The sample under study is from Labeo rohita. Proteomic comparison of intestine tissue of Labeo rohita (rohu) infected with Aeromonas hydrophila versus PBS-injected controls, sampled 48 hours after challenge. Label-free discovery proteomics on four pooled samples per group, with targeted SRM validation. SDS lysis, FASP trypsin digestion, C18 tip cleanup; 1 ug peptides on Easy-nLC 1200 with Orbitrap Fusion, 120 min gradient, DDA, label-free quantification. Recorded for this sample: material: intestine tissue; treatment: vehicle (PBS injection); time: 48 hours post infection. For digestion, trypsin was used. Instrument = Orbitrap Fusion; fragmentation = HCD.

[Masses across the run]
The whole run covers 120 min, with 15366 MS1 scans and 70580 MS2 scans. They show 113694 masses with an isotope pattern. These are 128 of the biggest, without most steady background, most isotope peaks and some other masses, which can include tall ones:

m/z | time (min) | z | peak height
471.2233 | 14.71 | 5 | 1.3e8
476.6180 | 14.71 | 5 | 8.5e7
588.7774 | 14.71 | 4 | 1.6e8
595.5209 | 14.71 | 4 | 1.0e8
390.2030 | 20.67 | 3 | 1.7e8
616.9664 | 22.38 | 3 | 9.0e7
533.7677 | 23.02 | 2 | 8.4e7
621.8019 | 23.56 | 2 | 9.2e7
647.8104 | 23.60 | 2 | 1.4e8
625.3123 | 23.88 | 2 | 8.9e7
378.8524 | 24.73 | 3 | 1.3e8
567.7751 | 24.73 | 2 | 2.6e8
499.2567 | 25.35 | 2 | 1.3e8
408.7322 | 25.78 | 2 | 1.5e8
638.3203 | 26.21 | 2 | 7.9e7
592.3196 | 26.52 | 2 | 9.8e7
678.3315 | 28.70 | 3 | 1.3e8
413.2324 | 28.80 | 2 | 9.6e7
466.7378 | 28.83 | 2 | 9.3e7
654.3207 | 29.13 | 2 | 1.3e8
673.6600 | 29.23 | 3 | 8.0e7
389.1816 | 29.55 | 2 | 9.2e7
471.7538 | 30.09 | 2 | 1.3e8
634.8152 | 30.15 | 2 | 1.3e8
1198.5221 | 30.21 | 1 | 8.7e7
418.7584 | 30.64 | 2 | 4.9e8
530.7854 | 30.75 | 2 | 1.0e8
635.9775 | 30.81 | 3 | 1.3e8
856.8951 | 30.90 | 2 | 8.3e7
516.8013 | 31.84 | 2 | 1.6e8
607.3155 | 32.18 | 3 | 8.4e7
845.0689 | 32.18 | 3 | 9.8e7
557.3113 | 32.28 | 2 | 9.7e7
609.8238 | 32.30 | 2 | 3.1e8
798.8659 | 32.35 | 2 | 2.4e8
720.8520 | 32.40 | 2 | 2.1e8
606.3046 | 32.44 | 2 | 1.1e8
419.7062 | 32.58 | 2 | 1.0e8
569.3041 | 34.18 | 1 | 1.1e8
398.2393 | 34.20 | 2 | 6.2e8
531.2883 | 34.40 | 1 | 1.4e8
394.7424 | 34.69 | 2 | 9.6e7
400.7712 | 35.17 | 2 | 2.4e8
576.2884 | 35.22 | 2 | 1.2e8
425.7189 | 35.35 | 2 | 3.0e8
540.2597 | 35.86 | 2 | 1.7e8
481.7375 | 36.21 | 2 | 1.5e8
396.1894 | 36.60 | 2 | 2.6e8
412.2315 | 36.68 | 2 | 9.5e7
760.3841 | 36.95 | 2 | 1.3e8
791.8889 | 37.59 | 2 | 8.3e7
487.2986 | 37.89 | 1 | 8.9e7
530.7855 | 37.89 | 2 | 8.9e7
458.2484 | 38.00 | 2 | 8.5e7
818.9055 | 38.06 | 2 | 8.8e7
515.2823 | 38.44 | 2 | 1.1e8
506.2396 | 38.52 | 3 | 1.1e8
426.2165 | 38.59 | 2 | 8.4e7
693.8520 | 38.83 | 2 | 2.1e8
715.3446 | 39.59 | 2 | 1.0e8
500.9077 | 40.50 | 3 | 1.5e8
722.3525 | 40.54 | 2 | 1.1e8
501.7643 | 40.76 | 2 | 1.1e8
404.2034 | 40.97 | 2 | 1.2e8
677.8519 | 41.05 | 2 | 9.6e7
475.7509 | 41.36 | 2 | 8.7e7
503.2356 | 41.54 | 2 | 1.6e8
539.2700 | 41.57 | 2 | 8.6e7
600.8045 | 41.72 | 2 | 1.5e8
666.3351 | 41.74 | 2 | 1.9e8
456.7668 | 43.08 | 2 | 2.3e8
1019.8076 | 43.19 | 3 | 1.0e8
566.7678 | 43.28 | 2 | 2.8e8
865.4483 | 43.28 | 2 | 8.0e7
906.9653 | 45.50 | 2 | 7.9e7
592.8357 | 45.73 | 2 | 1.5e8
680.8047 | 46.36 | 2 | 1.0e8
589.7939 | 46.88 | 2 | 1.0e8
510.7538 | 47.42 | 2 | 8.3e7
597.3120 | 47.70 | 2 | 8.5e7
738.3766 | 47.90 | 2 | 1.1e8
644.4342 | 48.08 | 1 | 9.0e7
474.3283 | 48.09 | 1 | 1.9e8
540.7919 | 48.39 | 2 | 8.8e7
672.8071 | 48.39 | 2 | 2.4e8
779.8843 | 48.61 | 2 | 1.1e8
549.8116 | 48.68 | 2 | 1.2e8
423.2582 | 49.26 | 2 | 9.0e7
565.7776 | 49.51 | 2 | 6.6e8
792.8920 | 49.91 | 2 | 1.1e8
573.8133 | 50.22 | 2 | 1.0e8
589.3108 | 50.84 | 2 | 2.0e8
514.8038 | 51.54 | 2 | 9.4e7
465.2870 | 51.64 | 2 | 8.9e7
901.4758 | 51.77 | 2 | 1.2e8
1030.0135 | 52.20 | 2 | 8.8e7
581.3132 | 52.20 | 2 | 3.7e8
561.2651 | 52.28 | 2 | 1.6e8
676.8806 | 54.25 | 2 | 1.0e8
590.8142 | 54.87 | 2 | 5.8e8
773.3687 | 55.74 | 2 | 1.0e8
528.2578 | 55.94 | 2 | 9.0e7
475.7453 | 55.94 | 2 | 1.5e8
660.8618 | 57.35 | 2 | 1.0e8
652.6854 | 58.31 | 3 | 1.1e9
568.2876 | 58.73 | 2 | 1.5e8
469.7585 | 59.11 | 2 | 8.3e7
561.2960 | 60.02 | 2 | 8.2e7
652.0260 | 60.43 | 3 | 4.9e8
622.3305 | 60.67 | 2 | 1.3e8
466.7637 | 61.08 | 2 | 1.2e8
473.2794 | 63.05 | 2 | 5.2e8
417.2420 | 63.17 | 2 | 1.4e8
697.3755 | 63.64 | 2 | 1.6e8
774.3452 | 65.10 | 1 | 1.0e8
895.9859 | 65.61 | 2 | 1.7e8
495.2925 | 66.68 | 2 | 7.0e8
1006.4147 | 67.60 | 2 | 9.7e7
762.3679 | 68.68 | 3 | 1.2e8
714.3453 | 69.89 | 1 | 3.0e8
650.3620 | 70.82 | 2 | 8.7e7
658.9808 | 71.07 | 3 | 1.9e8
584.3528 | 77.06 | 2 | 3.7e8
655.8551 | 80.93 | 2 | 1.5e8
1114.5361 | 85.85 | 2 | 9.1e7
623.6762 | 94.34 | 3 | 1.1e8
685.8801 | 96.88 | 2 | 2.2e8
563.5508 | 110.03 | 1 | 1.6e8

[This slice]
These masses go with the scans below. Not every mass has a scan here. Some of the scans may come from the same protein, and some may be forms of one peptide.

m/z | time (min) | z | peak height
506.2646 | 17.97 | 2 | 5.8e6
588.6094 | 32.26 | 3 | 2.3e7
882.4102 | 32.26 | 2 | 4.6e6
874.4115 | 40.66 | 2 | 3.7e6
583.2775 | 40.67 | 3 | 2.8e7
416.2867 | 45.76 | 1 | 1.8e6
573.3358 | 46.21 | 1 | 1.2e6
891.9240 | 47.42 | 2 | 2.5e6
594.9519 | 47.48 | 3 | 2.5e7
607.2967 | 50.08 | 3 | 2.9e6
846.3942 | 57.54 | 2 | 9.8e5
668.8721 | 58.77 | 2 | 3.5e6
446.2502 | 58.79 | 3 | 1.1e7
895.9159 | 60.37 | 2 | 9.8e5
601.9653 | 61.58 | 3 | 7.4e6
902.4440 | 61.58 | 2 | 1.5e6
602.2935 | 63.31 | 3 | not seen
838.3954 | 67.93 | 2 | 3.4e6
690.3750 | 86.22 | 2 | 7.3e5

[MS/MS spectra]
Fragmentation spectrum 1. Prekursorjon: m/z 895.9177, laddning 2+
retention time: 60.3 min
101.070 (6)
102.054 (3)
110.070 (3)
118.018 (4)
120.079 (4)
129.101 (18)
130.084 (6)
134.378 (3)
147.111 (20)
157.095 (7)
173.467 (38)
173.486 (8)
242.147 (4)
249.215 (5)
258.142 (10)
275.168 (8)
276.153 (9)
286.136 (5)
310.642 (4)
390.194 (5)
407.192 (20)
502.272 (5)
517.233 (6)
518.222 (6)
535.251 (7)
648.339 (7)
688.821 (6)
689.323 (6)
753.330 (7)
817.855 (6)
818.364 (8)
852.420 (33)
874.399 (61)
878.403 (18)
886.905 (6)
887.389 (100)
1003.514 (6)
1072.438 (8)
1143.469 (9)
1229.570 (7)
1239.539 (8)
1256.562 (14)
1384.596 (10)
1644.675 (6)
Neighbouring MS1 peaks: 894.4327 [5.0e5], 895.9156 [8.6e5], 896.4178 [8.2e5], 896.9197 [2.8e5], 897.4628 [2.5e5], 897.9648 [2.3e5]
Proposed sequence: [Carbamyl]-LEEEEDRGAALQMEK
How sure: 0.85
Not ruled out: none close
Matched peaks: 101.070 (Q immonium) | 102.054 (E immonium) | 129.101 (a1) | 130.084 (y1-NH3) | 147.111 (y1) | 157.095 (b1) | 242.147 (internal-LQ) | 258.142 (a2) | 276.153 (y2) | 286.136 (b2) | 407.192 (y3) | 502.272 (y9²⁺) | 517.233 (y4-H2O) | 518.222 (y4-NH3) | 535.251 (y4) | 648.339 (y5) | 688.821 (y12²⁺) | 689.323 (y12²⁺+i) | 753.330 (y13²⁺) | 817.855 (y14²⁺) | 818.364 (y14²⁺+i) | 886.905 (parent-H2O²⁺) | 887.389 (parent-NH3²⁺) | 1003.514 (y9) | 1072.438 (b9) | 1143.469 (b10) | 1229.570 (y11-H2O) | 1239.539 (b11-NH3) | 1256.562 (b11) | 1384.596 (b12) | 1644.675 (b14)

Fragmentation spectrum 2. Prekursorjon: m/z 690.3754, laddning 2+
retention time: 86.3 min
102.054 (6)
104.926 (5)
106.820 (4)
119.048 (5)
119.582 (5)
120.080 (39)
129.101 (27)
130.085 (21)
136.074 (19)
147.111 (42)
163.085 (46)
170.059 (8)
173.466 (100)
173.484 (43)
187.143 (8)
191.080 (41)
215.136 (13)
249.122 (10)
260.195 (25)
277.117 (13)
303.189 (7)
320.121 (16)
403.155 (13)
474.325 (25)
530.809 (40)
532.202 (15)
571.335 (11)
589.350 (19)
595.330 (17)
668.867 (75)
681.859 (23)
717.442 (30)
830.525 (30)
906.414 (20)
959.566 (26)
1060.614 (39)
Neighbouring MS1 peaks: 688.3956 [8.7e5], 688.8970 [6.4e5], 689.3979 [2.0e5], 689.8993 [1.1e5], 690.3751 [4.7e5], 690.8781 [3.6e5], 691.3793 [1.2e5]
Proposed sequence: [Carbamyl]-FETELKDITLK
How sure: 0.90
Not ruled out: none close
Matched peaks: 102.054 (E immonium) | 120.080 (F immonium) | 129.101 (y1-H2O) | 130.085 (y1-NH3) | 147.111 (y1) | 163.085 (a1) | 187.143 (internal-IT-CO) | 191.080 (b1) | 215.136 (internal-IT) | 260.195 (y2) | 320.121 (b2) | 403.155 (b3-H2O) | 474.325 (y4) | 530.809 (y9²⁺) | 532.202 (b4-H2O) | 571.335 (y5-H2O) | 589.350 (y5) | 595.330 (y10²⁺) | 681.859 (parent-NH3²⁺) | 717.442 (y6) | 830.525 (y7) | 906.414 (b7) | 959.566 (y8) | 1060.614 (y9)

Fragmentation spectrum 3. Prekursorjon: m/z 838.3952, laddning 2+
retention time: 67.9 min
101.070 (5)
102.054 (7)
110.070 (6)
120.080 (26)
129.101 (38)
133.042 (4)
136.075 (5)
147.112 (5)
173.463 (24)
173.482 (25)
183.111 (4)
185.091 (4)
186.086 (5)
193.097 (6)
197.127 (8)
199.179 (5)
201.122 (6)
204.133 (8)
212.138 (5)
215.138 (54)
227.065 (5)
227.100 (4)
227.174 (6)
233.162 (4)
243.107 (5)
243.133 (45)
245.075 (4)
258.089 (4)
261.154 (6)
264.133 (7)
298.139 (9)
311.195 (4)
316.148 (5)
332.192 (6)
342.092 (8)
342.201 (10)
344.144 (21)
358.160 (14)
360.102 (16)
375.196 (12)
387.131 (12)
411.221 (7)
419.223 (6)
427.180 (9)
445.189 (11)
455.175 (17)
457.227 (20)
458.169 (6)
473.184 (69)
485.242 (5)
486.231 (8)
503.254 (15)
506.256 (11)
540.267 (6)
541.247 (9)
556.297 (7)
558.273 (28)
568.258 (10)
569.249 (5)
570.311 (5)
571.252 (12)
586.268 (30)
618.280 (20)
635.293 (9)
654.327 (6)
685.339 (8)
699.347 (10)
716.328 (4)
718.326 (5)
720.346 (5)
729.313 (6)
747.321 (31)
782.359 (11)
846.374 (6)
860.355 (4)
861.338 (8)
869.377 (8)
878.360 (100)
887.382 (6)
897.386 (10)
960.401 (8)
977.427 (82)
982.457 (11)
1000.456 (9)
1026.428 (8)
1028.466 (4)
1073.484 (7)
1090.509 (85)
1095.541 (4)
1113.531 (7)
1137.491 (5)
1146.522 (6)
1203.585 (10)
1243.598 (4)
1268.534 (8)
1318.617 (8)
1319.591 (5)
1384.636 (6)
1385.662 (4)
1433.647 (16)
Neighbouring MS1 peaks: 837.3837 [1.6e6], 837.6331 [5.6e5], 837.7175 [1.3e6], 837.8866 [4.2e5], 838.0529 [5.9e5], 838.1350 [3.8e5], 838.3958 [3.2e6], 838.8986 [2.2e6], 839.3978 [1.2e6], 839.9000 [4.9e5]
Proposed sequence: LEDDILVMEDQNNK
How sure: 0.99
Not ruled out: none close
Matched peaks: 101.070 (Q immonium) | 102.054 (E immonium) | 129.101 (y1-H2O) | 147.112 (y1) | 199.179 (internal-IL-CO) | 215.138 (a2) | 227.065 (internal-ED-H2O) | 227.174 (internal-IL) | 243.107 (internal-QN) | 243.133 (b2) | 245.075 (internal-ED) | 261.154 (y2) | 342.092 (internal-EDD-H2O) | 342.201 (internal-DIL) | 344.144 (internal-DDI) | 358.160 (b3) | 360.102 (internal-EDD) | 375.196 (y3) | 445.189 (a4) | 455.175 (b4-H2O) | 457.227 (internal-DDIL) | 473.184 (b4) | 485.242 (y4-H2O) | 486.231 (y4-NH3) | 503.254 (y4) | 558.273 (a5) | 568.258 (b5-H2O) | 586.268 (b5) | 618.280 (y5) | 699.347 (b6) | 729.313 (y6-H2O) | 747.321 (y6) | 860.355 (y7-H2O) | 861.338 (y7-NH3) | 878.360 (y7) | 960.401 (y8-NH3) | 977.427 (y8) | 1073.484 (y9-NH3) | 1090.509 (y9) | 1203.585 (y10) | 1318.617 (y11) | 1433.647 (y12)
Probable co-eluting peptide: EIETYHNLLEGGQEDFESSGAGK (3+), giving 204.133 (y2) | 332.192 (y4) | 419.223 (y5) | 506.256 (y6) | 635.293 (y7) | 782.359 (y8) | 887.382 (b7) | 897.386 (y9) | 1026.428 (y10) | 1268.534 (y13)

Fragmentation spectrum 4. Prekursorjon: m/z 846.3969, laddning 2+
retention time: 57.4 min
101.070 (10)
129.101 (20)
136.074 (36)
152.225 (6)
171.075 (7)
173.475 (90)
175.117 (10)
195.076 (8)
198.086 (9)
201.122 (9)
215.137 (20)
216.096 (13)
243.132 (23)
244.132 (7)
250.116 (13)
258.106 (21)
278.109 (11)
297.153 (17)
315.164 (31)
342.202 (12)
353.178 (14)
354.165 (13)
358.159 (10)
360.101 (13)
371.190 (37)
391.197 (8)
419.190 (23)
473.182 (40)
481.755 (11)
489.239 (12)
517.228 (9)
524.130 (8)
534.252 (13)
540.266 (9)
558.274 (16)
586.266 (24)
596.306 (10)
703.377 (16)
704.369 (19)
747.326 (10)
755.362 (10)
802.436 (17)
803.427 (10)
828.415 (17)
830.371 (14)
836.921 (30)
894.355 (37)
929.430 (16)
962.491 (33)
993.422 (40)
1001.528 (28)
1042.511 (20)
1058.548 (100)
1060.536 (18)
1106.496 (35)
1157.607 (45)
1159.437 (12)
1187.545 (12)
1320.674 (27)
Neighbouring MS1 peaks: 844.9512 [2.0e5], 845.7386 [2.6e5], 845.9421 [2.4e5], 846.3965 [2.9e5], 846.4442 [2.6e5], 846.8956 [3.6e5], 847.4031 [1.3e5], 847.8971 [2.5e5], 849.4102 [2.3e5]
Against scan 3, the neutral mass is about 16.00 Da heavier. Recurring here: scan 3's b2, b3, b4, b5 and y6. Moved by the same mass: that scan's y7 to 894.355, y8 to 993.422, y9 to 1106.496.
Proposed sequence: LEDDILVM[Oxidation]EDQNNK
How sure: 0.99
Not ruled out: none close
Matched peaks: 101.070 (Q immonium) | 129.101 (y1-H2O) | 215.137 (a2) | 243.132 (b2) | 342.202 (internal-DIL) | 358.159 (b3) | 360.101 (internal-EDD) | 473.182 (b4) | 558.274 (a5) | 586.266 (b5) | 747.326 (y6) | 894.355 (y7) | 929.430 (y8-CH4SO) | 993.422 (y8) | 1042.511 (y9-CH4SO) | 1106.496 (y9)
Probable co-eluting peptide: QELYVGPTQTSVNVR (2+), giving 175.117 (y1) | 258.106 (b2) | 371.190 (b3) | 534.252 (b4) | 803.427 (y7) | 1001.528 (y9) | 1058.548 (y10) | 1320.674 (y12)

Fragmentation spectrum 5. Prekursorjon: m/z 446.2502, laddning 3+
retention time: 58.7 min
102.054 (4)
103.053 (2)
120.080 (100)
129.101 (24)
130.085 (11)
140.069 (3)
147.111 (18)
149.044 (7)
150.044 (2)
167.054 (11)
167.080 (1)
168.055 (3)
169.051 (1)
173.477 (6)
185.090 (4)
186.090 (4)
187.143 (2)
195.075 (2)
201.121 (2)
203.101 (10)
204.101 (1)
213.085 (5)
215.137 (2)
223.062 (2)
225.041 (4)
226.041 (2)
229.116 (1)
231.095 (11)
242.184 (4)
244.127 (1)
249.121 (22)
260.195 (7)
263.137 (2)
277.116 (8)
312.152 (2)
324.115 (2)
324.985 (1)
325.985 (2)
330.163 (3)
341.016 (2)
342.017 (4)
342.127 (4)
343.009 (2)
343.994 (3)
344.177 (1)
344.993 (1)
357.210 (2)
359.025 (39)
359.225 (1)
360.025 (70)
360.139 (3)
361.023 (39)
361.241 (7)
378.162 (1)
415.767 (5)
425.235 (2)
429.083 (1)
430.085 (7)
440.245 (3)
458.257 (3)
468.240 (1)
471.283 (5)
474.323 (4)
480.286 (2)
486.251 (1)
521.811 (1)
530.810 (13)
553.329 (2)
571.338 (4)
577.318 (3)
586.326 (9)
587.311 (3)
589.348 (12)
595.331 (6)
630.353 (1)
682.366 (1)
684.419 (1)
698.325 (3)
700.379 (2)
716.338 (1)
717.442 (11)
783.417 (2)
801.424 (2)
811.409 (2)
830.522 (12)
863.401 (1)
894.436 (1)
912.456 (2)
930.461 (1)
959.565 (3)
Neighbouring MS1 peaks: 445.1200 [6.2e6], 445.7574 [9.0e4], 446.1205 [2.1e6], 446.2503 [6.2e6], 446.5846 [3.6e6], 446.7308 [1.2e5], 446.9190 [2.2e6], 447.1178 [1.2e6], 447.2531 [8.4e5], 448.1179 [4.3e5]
Against scan 2, this peptide measures about 43.01 Da lighter. Shared peaks include scan 2's y2, y4, y5, y6, y7, y8, y9²⁺ and y10²⁺. Shifted by that mass: scan 2's b2 to 277.116, b7 to 863.401.
Proposed sequence: FETELKDITLK
How sure: 0.99
Not ruled out: none close
Matched peaks: 102.054 (E immonium) | 120.080 (F immonium) | 129.101 (y1-H2O) | 130.085 (y1-NH3) | 147.111 (y1) | 187.143 (internal-IT-CO) | 201.121 (internal-DI-CO) | 203.101 (internal-ET-CO) | 213.085 (internal-ET-H2O) | 215.137 (internal-IT) | 229.116 (internal-DI) | 231.095 (internal-ET) | 242.184 (y2-H2O) | 244.127 (internal-KD) | 249.121 (a2) | 260.195 (y2) | 277.116 (b2) | 312.152 (internal-DIT-H2O) | 330.163 (internal-DIT) | 342.127 (internal-ETE-H2O) | 344.177 (internal-TEL) | 357.210 (internal-LKD) | 359.225 (y6²⁺) | 360.139 (internal-ETE) | 361.241 (y3) | 378.162 (b3) | 415.767 (y7²⁺) | 440.245 (parent-H2O³⁺) | 458.257 (internal-KDIT) | 471.283 (y8-H2O²⁺) | 474.323 (y4) | 480.286 (y8²⁺) | 486.251 (internal-ELKD) | 521.811 (y9-H2O²⁺) | 530.810 (y9²⁺) | 571.338 (y5-H2O) | 586.326 (y10-H2O²⁺) | 589.348 (y5) | 595.331 (y10²⁺) | 717.442 (y6) | 830.522 (y7) | 863.401 (b7) | 959.565 (y8)

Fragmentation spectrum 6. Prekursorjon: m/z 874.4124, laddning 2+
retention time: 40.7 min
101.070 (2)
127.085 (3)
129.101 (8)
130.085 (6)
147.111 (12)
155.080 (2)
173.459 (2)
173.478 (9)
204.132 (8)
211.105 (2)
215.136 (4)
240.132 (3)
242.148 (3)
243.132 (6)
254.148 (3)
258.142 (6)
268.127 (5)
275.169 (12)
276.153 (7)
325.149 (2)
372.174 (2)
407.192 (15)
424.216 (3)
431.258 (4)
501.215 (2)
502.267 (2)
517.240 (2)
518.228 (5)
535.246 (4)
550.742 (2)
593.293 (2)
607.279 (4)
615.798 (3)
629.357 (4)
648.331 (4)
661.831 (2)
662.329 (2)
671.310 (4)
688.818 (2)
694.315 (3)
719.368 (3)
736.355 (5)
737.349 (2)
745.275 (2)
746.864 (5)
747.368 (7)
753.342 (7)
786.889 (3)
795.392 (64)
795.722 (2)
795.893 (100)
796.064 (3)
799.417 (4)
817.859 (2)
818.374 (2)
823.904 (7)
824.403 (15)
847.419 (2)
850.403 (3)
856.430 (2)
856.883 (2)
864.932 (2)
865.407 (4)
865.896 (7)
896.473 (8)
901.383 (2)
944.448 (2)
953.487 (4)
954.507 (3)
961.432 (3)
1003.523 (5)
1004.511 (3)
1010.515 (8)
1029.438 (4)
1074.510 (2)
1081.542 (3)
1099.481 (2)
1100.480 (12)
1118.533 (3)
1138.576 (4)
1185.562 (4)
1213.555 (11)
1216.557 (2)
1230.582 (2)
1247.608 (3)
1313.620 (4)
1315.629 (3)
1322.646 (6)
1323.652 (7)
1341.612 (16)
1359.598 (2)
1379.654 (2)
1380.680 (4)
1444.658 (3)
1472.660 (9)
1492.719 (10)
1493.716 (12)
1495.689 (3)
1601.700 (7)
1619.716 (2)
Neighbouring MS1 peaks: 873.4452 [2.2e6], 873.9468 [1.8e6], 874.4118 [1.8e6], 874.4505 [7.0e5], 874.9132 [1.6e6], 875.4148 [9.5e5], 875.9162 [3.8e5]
Against scan 1, this peptide measures about 43.01 Da lighter. The peaks in common include scan 1's y3, y4, y5, y9, y9²⁺, y12²⁺, y13²⁺ and y14²⁺. Shifted by that mass: that scan's b2 to 243.132, b9 to 1029.438, b10 to 1100.480, b11 to 1213.555, b12 to 1341.612.
Proposed sequence: LEEEEDRGAALQMEK
How sure: 0.99
Not ruled out: none close
Matched peaks: 101.070 (Q immonium) | 129.101 (y1-H2O) | 130.085 (y1-NH3) | 147.111 (y1) | 215.136 (a2) | 243.132 (b2) | 258.142 (y2-H2O) | 276.153 (y2) | 372.174 (b3) | 407.192 (y3) | 424.216 (y8²⁺) | 501.215 (b4) | 502.267 (y9²⁺) | 517.240 (y4-H2O) | 518.228 (y4-NH3) | 535.246 (y4) | 550.742 (b10²⁺) | 607.279 (b11²⁺) | 648.331 (y5) | 671.310 (b12²⁺) | 688.818 (y12²⁺) | 719.368 (y6) | 745.275 (b6) | 753.342 (y13²⁺) | 817.859 (y14²⁺) | 847.419 (y8) | 865.407 (parent-H2O²⁺) | 865.896 (parent-NH3²⁺) | 901.383 (b7) | 1003.523 (y9) | 1029.438 (b9) | 1100.480 (b10) | 1185.562 (a11) | 1213.555 (b11) | 1230.582 (y11-NH3) | 1247.608 (y11) | 1313.620 (a12) | 1341.612 (b12) | 1359.598 (y12-NH3) | 1444.658 (a13) | 1472.660 (b13) | 1601.700 (b14)

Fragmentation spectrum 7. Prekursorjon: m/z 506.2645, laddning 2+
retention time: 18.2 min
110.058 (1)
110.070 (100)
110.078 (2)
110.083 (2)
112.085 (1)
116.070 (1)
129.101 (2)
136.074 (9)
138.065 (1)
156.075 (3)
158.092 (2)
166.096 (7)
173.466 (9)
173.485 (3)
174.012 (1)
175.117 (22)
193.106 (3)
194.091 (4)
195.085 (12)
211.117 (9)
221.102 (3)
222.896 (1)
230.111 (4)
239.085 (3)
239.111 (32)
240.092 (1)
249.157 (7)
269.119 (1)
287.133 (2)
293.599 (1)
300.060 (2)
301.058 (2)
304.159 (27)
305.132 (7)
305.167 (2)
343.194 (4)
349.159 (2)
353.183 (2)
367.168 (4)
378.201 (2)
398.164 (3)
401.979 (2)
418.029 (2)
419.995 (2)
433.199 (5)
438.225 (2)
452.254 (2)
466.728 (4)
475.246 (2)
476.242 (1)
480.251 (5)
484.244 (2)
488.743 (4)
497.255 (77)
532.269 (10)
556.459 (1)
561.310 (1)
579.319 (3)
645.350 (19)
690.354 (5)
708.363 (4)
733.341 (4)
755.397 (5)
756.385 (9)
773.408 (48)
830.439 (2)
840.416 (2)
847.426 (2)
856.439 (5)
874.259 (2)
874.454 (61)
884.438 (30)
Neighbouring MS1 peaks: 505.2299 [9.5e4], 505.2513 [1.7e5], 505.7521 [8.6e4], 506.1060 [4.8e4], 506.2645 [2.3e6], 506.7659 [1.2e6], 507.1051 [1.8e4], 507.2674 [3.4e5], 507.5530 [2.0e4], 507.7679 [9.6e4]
Proposed sequence: HTQLVEER
How sure: 0.99
Not ruled out: none close
Matched peaks: 110.070 (H immonium) | 112.085 (R-NH3 immonium) | 158.092 (y1-NH3) | 175.117 (y1) | 211.117 (a2) | 221.102 (b2-H2O) | 230.111 (internal-TQ) | 239.111 (b2) | 287.133 (y2-NH3) | 304.159 (y2) | 343.194 (internal-TQL) | 349.159 (b3-H2O) | 367.168 (b3) | 378.201 (y6-H2O²⁺) | 433.199 (y3) | 452.254 (a4) | 480.251 (b4) | 497.255 (parent-H2O²⁺) | 532.269 (y4) | 561.310 (b5-H2O) | 579.319 (b5) | 645.350 (y5) | 690.354 (b6-H2O) | 708.363 (b6) | 755.397 (y6-H2O) | 756.385 (y6-NH3) | 773.408 (y6) | 856.439 (y7-H2O) | 874.454 (y7)

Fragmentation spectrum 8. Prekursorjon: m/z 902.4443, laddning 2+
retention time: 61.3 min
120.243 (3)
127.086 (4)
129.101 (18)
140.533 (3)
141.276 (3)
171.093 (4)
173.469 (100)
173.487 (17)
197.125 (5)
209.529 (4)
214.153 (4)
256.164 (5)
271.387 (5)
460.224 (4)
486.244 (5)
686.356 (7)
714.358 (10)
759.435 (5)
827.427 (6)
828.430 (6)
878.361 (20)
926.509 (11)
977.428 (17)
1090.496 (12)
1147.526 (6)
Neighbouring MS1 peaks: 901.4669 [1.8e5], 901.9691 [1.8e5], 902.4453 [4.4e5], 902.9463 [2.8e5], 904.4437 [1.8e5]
Compared with scan 3, this peptide measures about 128.10 Da heavier. The peaks in common include that scan's y7 and y8. Moved by the same mass: that scan's b5 to 714.358 (b6 here).
Proposed sequence: KLEDDILVMEDQNNK
How sure: 0.60
Not ruled out: none close
Matched peaks: 129.101 (y1-H2O) | 714.358 (b6) | 878.361 (y7) | 926.509 (b8) | 977.428 (y8)

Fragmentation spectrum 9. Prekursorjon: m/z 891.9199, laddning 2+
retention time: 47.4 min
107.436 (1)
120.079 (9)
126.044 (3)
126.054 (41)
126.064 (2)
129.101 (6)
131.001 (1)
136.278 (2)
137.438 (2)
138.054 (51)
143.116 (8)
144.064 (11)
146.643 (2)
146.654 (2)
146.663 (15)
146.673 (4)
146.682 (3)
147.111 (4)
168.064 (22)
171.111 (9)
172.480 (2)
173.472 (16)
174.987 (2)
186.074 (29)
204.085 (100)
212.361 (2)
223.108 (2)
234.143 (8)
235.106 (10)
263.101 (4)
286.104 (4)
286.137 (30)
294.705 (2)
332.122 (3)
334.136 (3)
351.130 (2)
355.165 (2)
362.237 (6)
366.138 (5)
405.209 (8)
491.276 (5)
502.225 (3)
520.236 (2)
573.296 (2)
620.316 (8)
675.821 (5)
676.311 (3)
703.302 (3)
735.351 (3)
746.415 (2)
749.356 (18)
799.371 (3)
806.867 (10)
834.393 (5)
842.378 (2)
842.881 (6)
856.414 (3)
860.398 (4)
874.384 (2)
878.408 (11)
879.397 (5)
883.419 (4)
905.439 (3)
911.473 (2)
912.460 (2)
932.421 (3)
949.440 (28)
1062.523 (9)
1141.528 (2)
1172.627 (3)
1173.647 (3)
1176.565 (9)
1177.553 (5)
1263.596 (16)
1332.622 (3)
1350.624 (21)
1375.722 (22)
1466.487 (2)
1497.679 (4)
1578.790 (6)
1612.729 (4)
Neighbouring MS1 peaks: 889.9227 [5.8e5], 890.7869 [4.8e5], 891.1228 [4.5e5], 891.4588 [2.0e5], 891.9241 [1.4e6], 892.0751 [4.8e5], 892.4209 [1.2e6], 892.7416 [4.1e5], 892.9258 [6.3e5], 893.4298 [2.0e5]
Proposed sequence: VADFSSNLAEEEEKSK
How sure: 0.99
Not ruled out: none close
Matched peaks: 120.079 (F immonium) | 129.101 (y1-H2O) | 143.116 (a2) | 147.111 (y1) | 171.111 (b2) | 234.143 (y2) | 286.137 (b3) | 334.136 (internal-ADF) | 362.237 (y3) | 491.276 (y4) | 502.225 (b5-H2O) | 520.236 (b5) | 620.316 (y5) | 675.821 (y12²⁺) | 703.302 (b7-H2O) | 749.356 (y6) | 806.867 (y14²⁺) | 834.393 (b8) | 842.378 (y15²⁺) | 860.398 (y7-H2O) | 878.408 (y7) | 905.439 (b9) | 932.421 (y8-NH3) | 949.440 (y8) | 1062.523 (y9) | 1176.565 (y10) | 1263.596 (y11) | 1332.622 (y12-H2O) | 1350.624 (y12) | 1497.679 (y13) | 1612.729 (y14)

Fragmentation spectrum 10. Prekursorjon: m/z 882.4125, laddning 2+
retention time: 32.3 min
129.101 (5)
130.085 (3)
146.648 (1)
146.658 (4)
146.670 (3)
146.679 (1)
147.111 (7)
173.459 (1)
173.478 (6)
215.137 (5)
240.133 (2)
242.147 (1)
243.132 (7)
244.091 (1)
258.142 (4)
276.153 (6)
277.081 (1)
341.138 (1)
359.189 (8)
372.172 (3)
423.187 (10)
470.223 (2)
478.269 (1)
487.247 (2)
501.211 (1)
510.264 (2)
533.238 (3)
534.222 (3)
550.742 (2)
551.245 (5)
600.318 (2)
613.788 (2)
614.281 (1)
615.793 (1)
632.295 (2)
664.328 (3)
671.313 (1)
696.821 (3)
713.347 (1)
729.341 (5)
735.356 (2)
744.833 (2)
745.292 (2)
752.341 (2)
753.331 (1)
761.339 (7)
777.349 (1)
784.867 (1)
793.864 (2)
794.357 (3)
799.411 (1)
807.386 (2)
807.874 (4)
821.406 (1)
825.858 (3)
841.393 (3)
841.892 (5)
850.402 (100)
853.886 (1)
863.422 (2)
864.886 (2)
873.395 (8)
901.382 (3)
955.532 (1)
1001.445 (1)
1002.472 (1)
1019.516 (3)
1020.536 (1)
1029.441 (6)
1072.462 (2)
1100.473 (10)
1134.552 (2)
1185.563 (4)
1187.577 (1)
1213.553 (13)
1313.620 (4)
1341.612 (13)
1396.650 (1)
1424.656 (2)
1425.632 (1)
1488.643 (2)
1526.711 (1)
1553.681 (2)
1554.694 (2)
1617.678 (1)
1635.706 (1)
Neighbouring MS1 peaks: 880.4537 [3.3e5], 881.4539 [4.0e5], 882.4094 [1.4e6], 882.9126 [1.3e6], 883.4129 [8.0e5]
Relative to scan 6, the neutral mass is about 16.00 Da heavier. Recurring here: that scan's b9, b10, b10²⁺, b11, b12, b12²⁺, y1 and y2. Moved by the same mass: scan 6's b13 to 1488.643, b14 to 1617.678, y3 to 423.187, y4 to 551.245, y5 to 664.328.
Proposed sequence: LEEEEDRGAALQM[Oxidation]EK
How sure: 0.99
Not ruled out: none close
Matched peaks: 129.101 (y1-H2O) | 130.085 (y1-NH3) | 147.111 (y1) | 215.137 (a2) | 242.147 (internal-LQ) | 243.132 (b2) | 258.142 (y2-H2O) | 276.153 (y2) | 277.081 (internal-M[Oxidation]E) | 359.189 (y3-CH4SO) | 372.172 (b3) | 423.187 (y3) | 487.247 (y4-CH4SO) | 501.211 (b4) | 510.264 (y9²⁺) | 533.238 (y4-H2O) | 534.222 (y4-NH3) | 550.742 (b10²⁺) | 551.245 (y4) | 632.295 (y11²⁺) | 664.328 (y5) | 671.313 (b12²⁺) | 696.821 (y12²⁺) | 729.341 (y13-CH4SO²⁺) | 735.356 (y6) | 744.833 (b13²⁺) | 745.292 (b6) | 752.341 (y13-H2O²⁺) | 761.339 (y13²⁺) | 793.864 (y14-CH4SO²⁺) | 825.858 (y14²⁺) | 850.402 (parent-CH4SO²⁺) | 863.422 (y8) | 873.395 (parent-H2O²⁺) | 901.382 (b7) | 1001.445 (a9) | 1019.516 (y9) | 1029.441 (b9) | 1100.473 (b10) | 1134.552 (y10) | 1185.563 (a11) | 1213.553 (b11) | 1313.620 (a12) | 1341.612 (b12) | 1424.656 (b13-CH4SO) | 1488.643 (b13) | 1617.678 (b14)

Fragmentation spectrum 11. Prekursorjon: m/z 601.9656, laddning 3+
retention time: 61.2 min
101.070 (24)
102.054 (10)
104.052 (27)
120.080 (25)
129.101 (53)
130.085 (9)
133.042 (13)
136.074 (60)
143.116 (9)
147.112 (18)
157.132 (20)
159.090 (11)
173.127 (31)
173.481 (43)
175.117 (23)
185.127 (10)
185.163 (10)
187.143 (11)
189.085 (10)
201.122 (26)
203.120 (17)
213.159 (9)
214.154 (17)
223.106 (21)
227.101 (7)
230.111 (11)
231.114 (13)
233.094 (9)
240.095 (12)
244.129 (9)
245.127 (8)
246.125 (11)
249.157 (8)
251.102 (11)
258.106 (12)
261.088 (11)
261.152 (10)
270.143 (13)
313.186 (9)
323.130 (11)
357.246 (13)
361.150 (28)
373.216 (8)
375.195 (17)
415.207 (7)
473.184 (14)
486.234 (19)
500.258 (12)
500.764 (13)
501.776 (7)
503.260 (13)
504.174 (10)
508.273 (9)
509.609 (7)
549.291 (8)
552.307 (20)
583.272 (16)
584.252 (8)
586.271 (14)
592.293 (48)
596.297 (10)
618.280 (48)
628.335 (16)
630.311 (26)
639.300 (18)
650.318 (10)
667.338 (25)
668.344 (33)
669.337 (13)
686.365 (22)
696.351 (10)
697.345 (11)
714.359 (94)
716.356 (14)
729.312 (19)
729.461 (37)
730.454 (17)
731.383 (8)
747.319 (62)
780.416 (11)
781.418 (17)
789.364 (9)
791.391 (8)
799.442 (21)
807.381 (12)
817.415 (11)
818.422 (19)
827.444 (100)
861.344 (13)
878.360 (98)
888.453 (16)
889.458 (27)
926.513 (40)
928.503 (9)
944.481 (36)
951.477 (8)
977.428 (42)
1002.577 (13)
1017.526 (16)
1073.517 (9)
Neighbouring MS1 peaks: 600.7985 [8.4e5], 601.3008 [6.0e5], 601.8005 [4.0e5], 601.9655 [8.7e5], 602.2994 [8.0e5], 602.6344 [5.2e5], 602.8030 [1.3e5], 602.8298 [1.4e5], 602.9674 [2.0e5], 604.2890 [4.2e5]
Relative to scan 3, this peptide measures about 128.10 Da heavier. The peaks in common include scan 3's y1, y2, y3, y5, y6, y7 and y8. Shifted by that mass: scan 3's b5 to 714.359 (b6 here), b6 to 827.444 (b7 here).
Proposed sequence: KLEDDILVMEDQNNK
How sure: 0.99
Not ruled out: none close
Matched peaks: 101.070 (Q immonium) | 102.054 (E immonium) | 104.052 (M immonium) | 129.101 (y1-H2O) | 130.085 (y1-NH3) | 147.112 (y1) | 244.129 (y2-NH3) | 261.152 (y2) | 375.195 (y3) | 473.184 (internal-LEDD) | 504.174 (internal-MEDQ) | 583.272 (b5-H2O) | 584.252 (b5-NH3) | 618.280 (y5) | 686.365 (a6) | 696.351 (b6-H2O) | 714.359 (b6) | 729.312 (y6-H2O) | 747.319 (y6) | 827.444 (b7) | 878.360 (y7) | 926.513 (b8) | 977.428 (y8)

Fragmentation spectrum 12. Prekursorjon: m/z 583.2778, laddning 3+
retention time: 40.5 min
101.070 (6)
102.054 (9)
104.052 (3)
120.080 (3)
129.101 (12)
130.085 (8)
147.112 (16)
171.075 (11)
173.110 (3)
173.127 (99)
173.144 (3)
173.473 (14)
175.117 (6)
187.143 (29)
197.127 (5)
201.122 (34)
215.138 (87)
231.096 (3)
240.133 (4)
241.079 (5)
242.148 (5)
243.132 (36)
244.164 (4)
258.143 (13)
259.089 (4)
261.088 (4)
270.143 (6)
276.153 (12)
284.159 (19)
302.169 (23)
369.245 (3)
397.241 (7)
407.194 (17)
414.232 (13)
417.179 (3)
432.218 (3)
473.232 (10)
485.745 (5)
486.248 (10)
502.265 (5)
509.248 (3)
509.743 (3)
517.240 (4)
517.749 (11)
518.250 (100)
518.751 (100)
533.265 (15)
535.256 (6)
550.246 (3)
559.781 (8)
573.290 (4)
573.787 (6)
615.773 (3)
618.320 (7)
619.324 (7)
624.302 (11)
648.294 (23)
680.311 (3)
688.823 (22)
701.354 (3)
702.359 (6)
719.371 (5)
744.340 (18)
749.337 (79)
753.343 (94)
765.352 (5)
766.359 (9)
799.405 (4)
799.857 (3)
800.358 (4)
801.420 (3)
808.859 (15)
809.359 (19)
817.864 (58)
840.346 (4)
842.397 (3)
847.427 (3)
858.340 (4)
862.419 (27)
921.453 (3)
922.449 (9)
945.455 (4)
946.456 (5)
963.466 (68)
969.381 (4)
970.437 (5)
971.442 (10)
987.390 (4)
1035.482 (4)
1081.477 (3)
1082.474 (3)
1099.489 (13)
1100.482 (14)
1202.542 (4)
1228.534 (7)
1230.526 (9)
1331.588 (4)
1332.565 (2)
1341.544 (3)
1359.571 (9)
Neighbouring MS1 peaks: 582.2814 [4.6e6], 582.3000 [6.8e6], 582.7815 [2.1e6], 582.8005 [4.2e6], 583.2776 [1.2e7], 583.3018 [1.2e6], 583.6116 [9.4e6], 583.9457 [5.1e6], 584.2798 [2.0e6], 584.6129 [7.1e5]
The same neutral mass as scan 6, at another charge and at about the same time. Recurring here: that scan's y3, y4, y6, y8, y9²⁺, y12²⁺, y13²⁺ and y14²⁺.
Proposed sequence: LEEEEDRGAALQMEK
How sure: 0.99
Not ruled out: none close
Matched peaks: 101.070 (Q immonium) | 102.054 (E immonium) | 104.052 (M immonium) | 129.101 (y1-H2O) | 130.085 (y1-NH3) | 147.112 (y1) | 215.138 (a2) | 243.132 (b2) | 258.143 (y2-H2O) | 276.153 (y2) | 407.194 (y3) | 502.265 (y9²⁺) | 517.240 (y4-H2O) | 535.256 (y4) | 559.781 (y10²⁺) | 624.302 (y11²⁺) | 680.311 (y12-NH3²⁺) | 688.823 (y12²⁺) | 701.354 (y6-H2O) | 719.371 (y6) | 744.340 (y13-H2O²⁺) | 753.343 (y13²⁺) | 808.859 (y14-H2O²⁺) | 809.359 (y14-NH3²⁺) | 817.864 (y14²⁺) | 847.427 (y8) | 1082.474 (b10-H2O) | 1100.482 (b10)

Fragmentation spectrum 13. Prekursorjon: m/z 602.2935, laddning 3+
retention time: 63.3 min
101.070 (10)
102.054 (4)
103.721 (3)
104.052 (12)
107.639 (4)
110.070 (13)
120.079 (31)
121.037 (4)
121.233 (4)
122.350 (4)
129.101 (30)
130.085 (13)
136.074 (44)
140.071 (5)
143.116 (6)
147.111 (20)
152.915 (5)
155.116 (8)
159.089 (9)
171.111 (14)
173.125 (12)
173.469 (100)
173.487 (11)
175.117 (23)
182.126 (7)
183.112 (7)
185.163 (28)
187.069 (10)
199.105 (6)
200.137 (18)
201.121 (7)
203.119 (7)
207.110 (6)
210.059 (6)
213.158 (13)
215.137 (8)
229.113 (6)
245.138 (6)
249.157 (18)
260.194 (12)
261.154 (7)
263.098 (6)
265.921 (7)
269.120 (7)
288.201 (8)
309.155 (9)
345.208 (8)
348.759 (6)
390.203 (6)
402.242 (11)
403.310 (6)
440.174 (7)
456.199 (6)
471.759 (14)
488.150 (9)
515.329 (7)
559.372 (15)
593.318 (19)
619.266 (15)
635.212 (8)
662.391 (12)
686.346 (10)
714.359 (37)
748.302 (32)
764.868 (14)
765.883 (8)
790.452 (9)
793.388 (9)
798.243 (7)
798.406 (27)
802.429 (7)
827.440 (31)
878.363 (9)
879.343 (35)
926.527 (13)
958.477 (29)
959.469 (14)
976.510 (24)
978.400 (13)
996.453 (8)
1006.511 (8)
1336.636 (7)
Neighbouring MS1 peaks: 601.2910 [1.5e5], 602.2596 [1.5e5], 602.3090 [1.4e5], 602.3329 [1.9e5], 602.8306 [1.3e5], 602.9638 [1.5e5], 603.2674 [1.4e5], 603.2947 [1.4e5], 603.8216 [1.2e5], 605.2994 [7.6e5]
Against scan 11, the neutral mass is about 0.98 Da heavier. Shared peaks include that scan's b6, b7, y1 and y2. Shifted by that mass: that scan's y5 to 619.266, y6 to 748.302, y7 to 879.343, y8 to 978.400.
Proposed sequence: KLEDDILVMEDQN[Deamidated]NK
How sure: 0.70
Not ruled out: KLEDDILVMEDQ[Deamidated]NNK (0.15); KLEDDILVMEDQNN[Deamidated]K (0.15)
The site of the modification is ambiguous.
Matched peaks, assuming the first: 101.070 (Q immonium) | 102.054 (E immonium) | 104.052 (M immonium) | 129.101 (y1-H2O) | 130.085 (y1-NH3) | 147.111 (y1) | 261.154 (y2) | 440.174 (y7²⁺) | 619.266 (y5) | 714.359 (b6) | 748.302 (y6) | 827.440 (b7) | 879.343 (y7) | 978.400 (y8)

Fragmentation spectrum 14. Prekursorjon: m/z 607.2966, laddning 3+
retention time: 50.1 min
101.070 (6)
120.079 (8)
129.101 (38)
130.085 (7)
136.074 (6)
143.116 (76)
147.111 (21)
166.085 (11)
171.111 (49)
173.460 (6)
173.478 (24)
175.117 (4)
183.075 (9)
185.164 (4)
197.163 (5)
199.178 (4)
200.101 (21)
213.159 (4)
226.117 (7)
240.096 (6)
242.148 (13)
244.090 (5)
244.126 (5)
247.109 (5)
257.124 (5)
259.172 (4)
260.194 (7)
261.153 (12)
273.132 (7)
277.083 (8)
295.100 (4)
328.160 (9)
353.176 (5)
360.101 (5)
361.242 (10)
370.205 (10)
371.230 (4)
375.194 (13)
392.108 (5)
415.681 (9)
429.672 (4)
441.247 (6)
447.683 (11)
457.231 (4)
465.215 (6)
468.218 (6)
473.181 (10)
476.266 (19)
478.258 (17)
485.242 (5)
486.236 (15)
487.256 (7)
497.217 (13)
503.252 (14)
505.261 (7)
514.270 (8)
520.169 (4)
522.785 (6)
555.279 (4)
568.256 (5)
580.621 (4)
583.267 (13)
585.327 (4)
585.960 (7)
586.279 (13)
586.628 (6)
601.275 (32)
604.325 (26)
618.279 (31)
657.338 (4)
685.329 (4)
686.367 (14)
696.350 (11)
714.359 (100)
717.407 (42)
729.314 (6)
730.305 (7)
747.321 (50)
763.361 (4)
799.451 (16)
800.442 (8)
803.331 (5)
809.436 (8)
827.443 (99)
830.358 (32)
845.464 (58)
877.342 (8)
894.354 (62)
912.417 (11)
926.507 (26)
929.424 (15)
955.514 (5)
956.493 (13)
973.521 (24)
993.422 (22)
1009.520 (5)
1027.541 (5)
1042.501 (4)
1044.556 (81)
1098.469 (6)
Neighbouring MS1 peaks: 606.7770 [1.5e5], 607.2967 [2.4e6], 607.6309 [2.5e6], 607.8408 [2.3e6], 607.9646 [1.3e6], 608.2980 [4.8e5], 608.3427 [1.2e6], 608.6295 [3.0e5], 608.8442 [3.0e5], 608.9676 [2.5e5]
Against scan 11, this peptide measures about 15.99 Da heavier. Shared peaks include scan 11's b6, b7, b8, y1, y2, y3, y5 and y6. Moved by the same mass: scan 11's y7 to 894.354, y8 to 993.422.
Proposed sequence: KLEDDILVM[Oxidation]EDQNNK
How sure: 0.99
Not ruled out: none close
Matched peaks: 101.070 (Q immonium) | 129.101 (y1-H2O) | 130.085 (y1-NH3) | 147.111 (y1) | 244.126 (y2-NH3) | 261.153 (y2) | 360.101 (internal-EDD) | 375.194 (y3) | 392.108 (internal-M[Oxidation]ED) | 415.681 (y7-CH4SO²⁺) | 447.683 (y7²⁺) | 465.215 (y8-CH4SO²⁺) | 473.181 (internal-LEDD) | 485.242 (y4-H2O) | 497.217 (y8²⁺) | 503.252 (y4) | 520.169 (internal-M[Oxidation]EDQ) | 583.267 (b5-H2O) | 585.960 (parent-CH4SO³⁺) | 601.275 (b5) | 618.279 (y5) | 686.367 (a6) | 696.350 (b6-H2O) | 714.359 (b6) | 729.314 (y6-H2O) | 747.321 (y6) | 799.451 (a7) | 809.436 (b7-H2O) | 827.443 (b7) | 830.358 (y7-CH4SO) | 894.354 (y7) | 926.507 (b8) | 929.424 (y8-CH4SO) | 993.422 (y8) | 1042.501 (y9-CH4SO)
Probable co-eluting peptide: AVAQQLQDTLK (2+), giving 171.111 (b2) | 242.148 (b3) | 260.194 (y2) | 361.242 (y3) | 370.205 (b4) | 476.266 (y4) | 604.325 (y5) | 717.407 (y6) | 845.464 (y7) | 973.521 (y8) | 1044.556 (y9)

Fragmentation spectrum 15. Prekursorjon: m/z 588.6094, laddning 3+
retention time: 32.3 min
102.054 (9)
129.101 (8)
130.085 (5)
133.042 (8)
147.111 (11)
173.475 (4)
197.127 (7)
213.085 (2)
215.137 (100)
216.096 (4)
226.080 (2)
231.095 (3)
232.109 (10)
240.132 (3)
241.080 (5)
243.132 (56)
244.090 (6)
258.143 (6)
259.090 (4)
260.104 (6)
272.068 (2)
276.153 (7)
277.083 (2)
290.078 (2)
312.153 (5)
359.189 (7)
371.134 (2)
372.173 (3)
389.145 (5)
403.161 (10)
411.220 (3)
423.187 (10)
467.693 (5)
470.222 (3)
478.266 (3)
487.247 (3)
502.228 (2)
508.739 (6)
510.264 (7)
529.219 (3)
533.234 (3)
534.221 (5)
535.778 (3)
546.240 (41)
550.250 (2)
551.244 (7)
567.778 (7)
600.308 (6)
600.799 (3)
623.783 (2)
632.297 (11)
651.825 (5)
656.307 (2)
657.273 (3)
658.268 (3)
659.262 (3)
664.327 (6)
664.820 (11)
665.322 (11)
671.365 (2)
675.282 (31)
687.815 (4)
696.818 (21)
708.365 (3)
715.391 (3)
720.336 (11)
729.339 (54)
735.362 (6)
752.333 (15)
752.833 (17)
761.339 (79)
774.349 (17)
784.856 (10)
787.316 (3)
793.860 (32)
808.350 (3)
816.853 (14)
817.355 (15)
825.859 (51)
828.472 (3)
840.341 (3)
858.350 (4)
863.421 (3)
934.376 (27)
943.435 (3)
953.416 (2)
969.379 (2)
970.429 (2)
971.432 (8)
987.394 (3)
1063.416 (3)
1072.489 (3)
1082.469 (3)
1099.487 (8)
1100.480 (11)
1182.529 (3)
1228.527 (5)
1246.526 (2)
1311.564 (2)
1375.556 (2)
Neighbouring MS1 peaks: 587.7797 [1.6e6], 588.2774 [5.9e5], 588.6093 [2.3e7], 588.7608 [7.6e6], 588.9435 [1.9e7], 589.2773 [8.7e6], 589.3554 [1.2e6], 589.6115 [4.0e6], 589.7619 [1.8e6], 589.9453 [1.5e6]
Same neutral mass as scan 10, at another charge and at about the same time. Recurring here: scan 10's y5, y6, y8, y9²⁺, y11²⁺, y12²⁺, y13²⁺ and y14²⁺.
Proposed sequence: LEEEEDRGAALQM[Oxidation]EK
How sure: 0.99
Not ruled out: none close
Matched peaks: 102.054 (E immonium) | 129.101 (y1-H2O) | 130.085 (y1-NH3) | 147.111 (y1) | 215.137 (a2) | 231.095 (internal-EE-CO) | 241.080 (internal-EE-H2O) | 243.132 (b2) | 258.143 (y2-H2O) | 259.090 (internal-EE) | 276.153 (y2) | 277.083 (internal-M[Oxidation]E) | 359.189 (y3-CH4SO) | 372.173 (b3) | 423.187 (y3) | 478.266 (y9-CH4SO²⁺) | 487.247 (y4-CH4SO) | 510.264 (y9²⁺) | 533.234 (y4-H2O) | 534.221 (y4-NH3) | 535.778 (y10-CH4SO²⁺) | 551.244 (y4) | 567.778 (y10²⁺) | 623.783 (y11-NH3²⁺) | 632.297 (y11²⁺) | 664.327 (y5) | 664.820 (y12-CH4SO²⁺) | 665.322 (y12-CH4SO²⁺+i) | 671.365 (y6-CH4SO) | 687.815 (y12-H2O²⁺) | 696.818 (y12²⁺) | 729.339 (y13-CH4SO²⁺) | 735.362 (y6) | 752.333 (y13-H2O²⁺) | 752.833 (y13-NH3²⁺) | 761.339 (y13²⁺) | 793.860 (y14-CH4SO²⁺) | 816.853 (y14-H2O²⁺) | 817.355 (y14-H2O²⁺+i) | 825.859 (y14²⁺) | 863.421 (y8) | 1082.469 (b10-H2O) | 1100.480 (b10)
Probable co-eluting peptide: LEC[Carbamidomethyl]VEPNC[Carbamidomethyl]R (2+), giving 403.161 (b3) | 502.228 (b4) | 546.240 (y4) | 675.282 (y5) | 774.349 (y6) | 934.376 (y7) | 1063.416 (y8)

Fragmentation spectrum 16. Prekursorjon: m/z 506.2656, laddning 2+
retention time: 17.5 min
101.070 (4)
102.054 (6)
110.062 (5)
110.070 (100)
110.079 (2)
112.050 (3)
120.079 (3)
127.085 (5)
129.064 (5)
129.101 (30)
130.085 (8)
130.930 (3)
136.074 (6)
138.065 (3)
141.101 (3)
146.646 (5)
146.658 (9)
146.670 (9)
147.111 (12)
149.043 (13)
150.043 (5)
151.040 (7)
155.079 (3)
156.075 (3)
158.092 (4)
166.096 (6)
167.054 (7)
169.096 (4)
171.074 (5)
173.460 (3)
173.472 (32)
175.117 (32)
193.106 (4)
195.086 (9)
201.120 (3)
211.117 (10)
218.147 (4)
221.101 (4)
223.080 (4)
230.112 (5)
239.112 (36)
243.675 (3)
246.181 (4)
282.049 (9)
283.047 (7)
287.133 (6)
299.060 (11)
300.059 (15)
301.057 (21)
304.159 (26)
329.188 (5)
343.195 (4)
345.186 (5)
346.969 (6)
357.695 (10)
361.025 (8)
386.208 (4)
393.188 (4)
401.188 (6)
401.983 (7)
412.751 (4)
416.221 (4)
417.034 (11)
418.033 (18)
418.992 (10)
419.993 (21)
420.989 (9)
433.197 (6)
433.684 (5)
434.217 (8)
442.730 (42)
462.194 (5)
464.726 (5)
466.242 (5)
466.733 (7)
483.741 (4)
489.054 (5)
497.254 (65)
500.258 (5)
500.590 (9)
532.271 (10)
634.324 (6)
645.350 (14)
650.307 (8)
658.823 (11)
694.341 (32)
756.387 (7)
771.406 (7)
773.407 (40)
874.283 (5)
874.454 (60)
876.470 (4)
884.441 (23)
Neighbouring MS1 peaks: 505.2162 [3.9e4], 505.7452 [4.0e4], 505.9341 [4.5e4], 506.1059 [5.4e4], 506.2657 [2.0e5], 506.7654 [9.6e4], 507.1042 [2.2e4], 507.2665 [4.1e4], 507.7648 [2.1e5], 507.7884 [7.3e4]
Same precursor as scan 7. The peaks in common include that scan's b2, y1, y2, y3, y4, y5, y6 and y7.
Proposed sequence: HTQLVEER
How sure: 0.99
Not ruled out: none close
Matched peaks: 101.070 (Q immonium) | 102.054 (E immonium) | 110.070 (H immonium) | 158.092 (y1-NH3) | 175.117 (y1) | 211.117 (a2) | 221.101 (b2-H2O) | 239.112 (b2) | 287.133 (y2-NH3) | 304.159 (y2) | 343.195 (internal-TQL) | 433.197 (y3) | 497.254 (parent-H2O²⁺) | 532.271 (y4) | 645.350 (y5) | 756.387 (y6-NH3) | 773.407 (y6) | 874.454 (y7)

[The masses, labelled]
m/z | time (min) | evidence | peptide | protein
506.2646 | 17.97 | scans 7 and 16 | HTQLVEER | Myosin-11-like isoform X1 (A0A498NNZ3)
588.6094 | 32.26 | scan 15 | LEEEEDRGAALQM[Oxidation]EK | Myosin-11-like isoform X1 (A0A498NNZ3)
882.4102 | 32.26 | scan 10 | LEEEEDRGAALQM[Oxidation]EK | Myosin-11-like isoform X1 (A0A498NNZ3)
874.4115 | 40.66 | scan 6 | LEEEEDRGAALQMEK | Myosin-11-like isoform X1 (A0A498NNZ3)
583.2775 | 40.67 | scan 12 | LEEEEDRGAALQMEK | Myosin-11-like isoform X1 (A0A498NNZ3)
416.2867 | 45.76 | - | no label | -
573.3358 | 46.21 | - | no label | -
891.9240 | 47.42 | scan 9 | VADFSSNLAEEEEKSK | Myosin-11-like isoform X1 (A0A498NNZ3)
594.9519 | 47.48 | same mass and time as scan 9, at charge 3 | VADFSSNLAEEEEKSK | Myosin-11-like isoform X1 (A0A498NNZ3)
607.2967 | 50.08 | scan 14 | KLEDDILVM[Oxidation]EDQNNK | Myosin-11-like isoform X1 (A0A498NNZ3)
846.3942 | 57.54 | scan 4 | LEDDILVM[Oxidation]EDQNNK | Myosin-11-like isoform X1 (A0A498NNZ3)
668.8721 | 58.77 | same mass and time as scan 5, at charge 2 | FETELKDITLK | Myosin-11-like isoform X1 (A0A498NNZ3)
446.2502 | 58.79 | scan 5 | FETELKDITLK | Myosin-11-like isoform X1 (A0A498NNZ3)
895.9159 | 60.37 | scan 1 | [Carbamyl]-LEEEEDRGAALQMEK | Myosin-11-like isoform X1 (A0A498NNZ3)
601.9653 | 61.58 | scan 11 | KLEDDILVMEDQNNK | Myosin-11-like isoform X1 (A0A498NNZ3)
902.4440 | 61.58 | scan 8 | KLEDDILVMEDQNNK (uncertain) | Myosin-11-like isoform X1 (A0A498NNZ3), if the peptide is right
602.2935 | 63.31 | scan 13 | KLEDDILVMEDQN[Deamidated]NK (site uncertain) | Myosin-11-like isoform X1 (A0A498NNZ3)
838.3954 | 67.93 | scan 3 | LEDDILVMEDQNNK | Myosin-11-like isoform X1 (A0A498NNZ3)
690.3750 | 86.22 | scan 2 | [Carbamyl]-FETELKDITLK | Myosin-11-like isoform X1 (A0A498NNZ3)

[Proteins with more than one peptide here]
- Scans 1, 2, 3, 4, 5, 6, 7, 9, 10, 11, 12, 13, 14, 15 and 16: 6 peptides of Myosin-11-like isoform X1 (ROHU_015601, A0A498NNZ3). These scans cover residues 747-765, 807-821, 858-872 and 884-899 of its 1816 residues. Scan 8 may belong here too.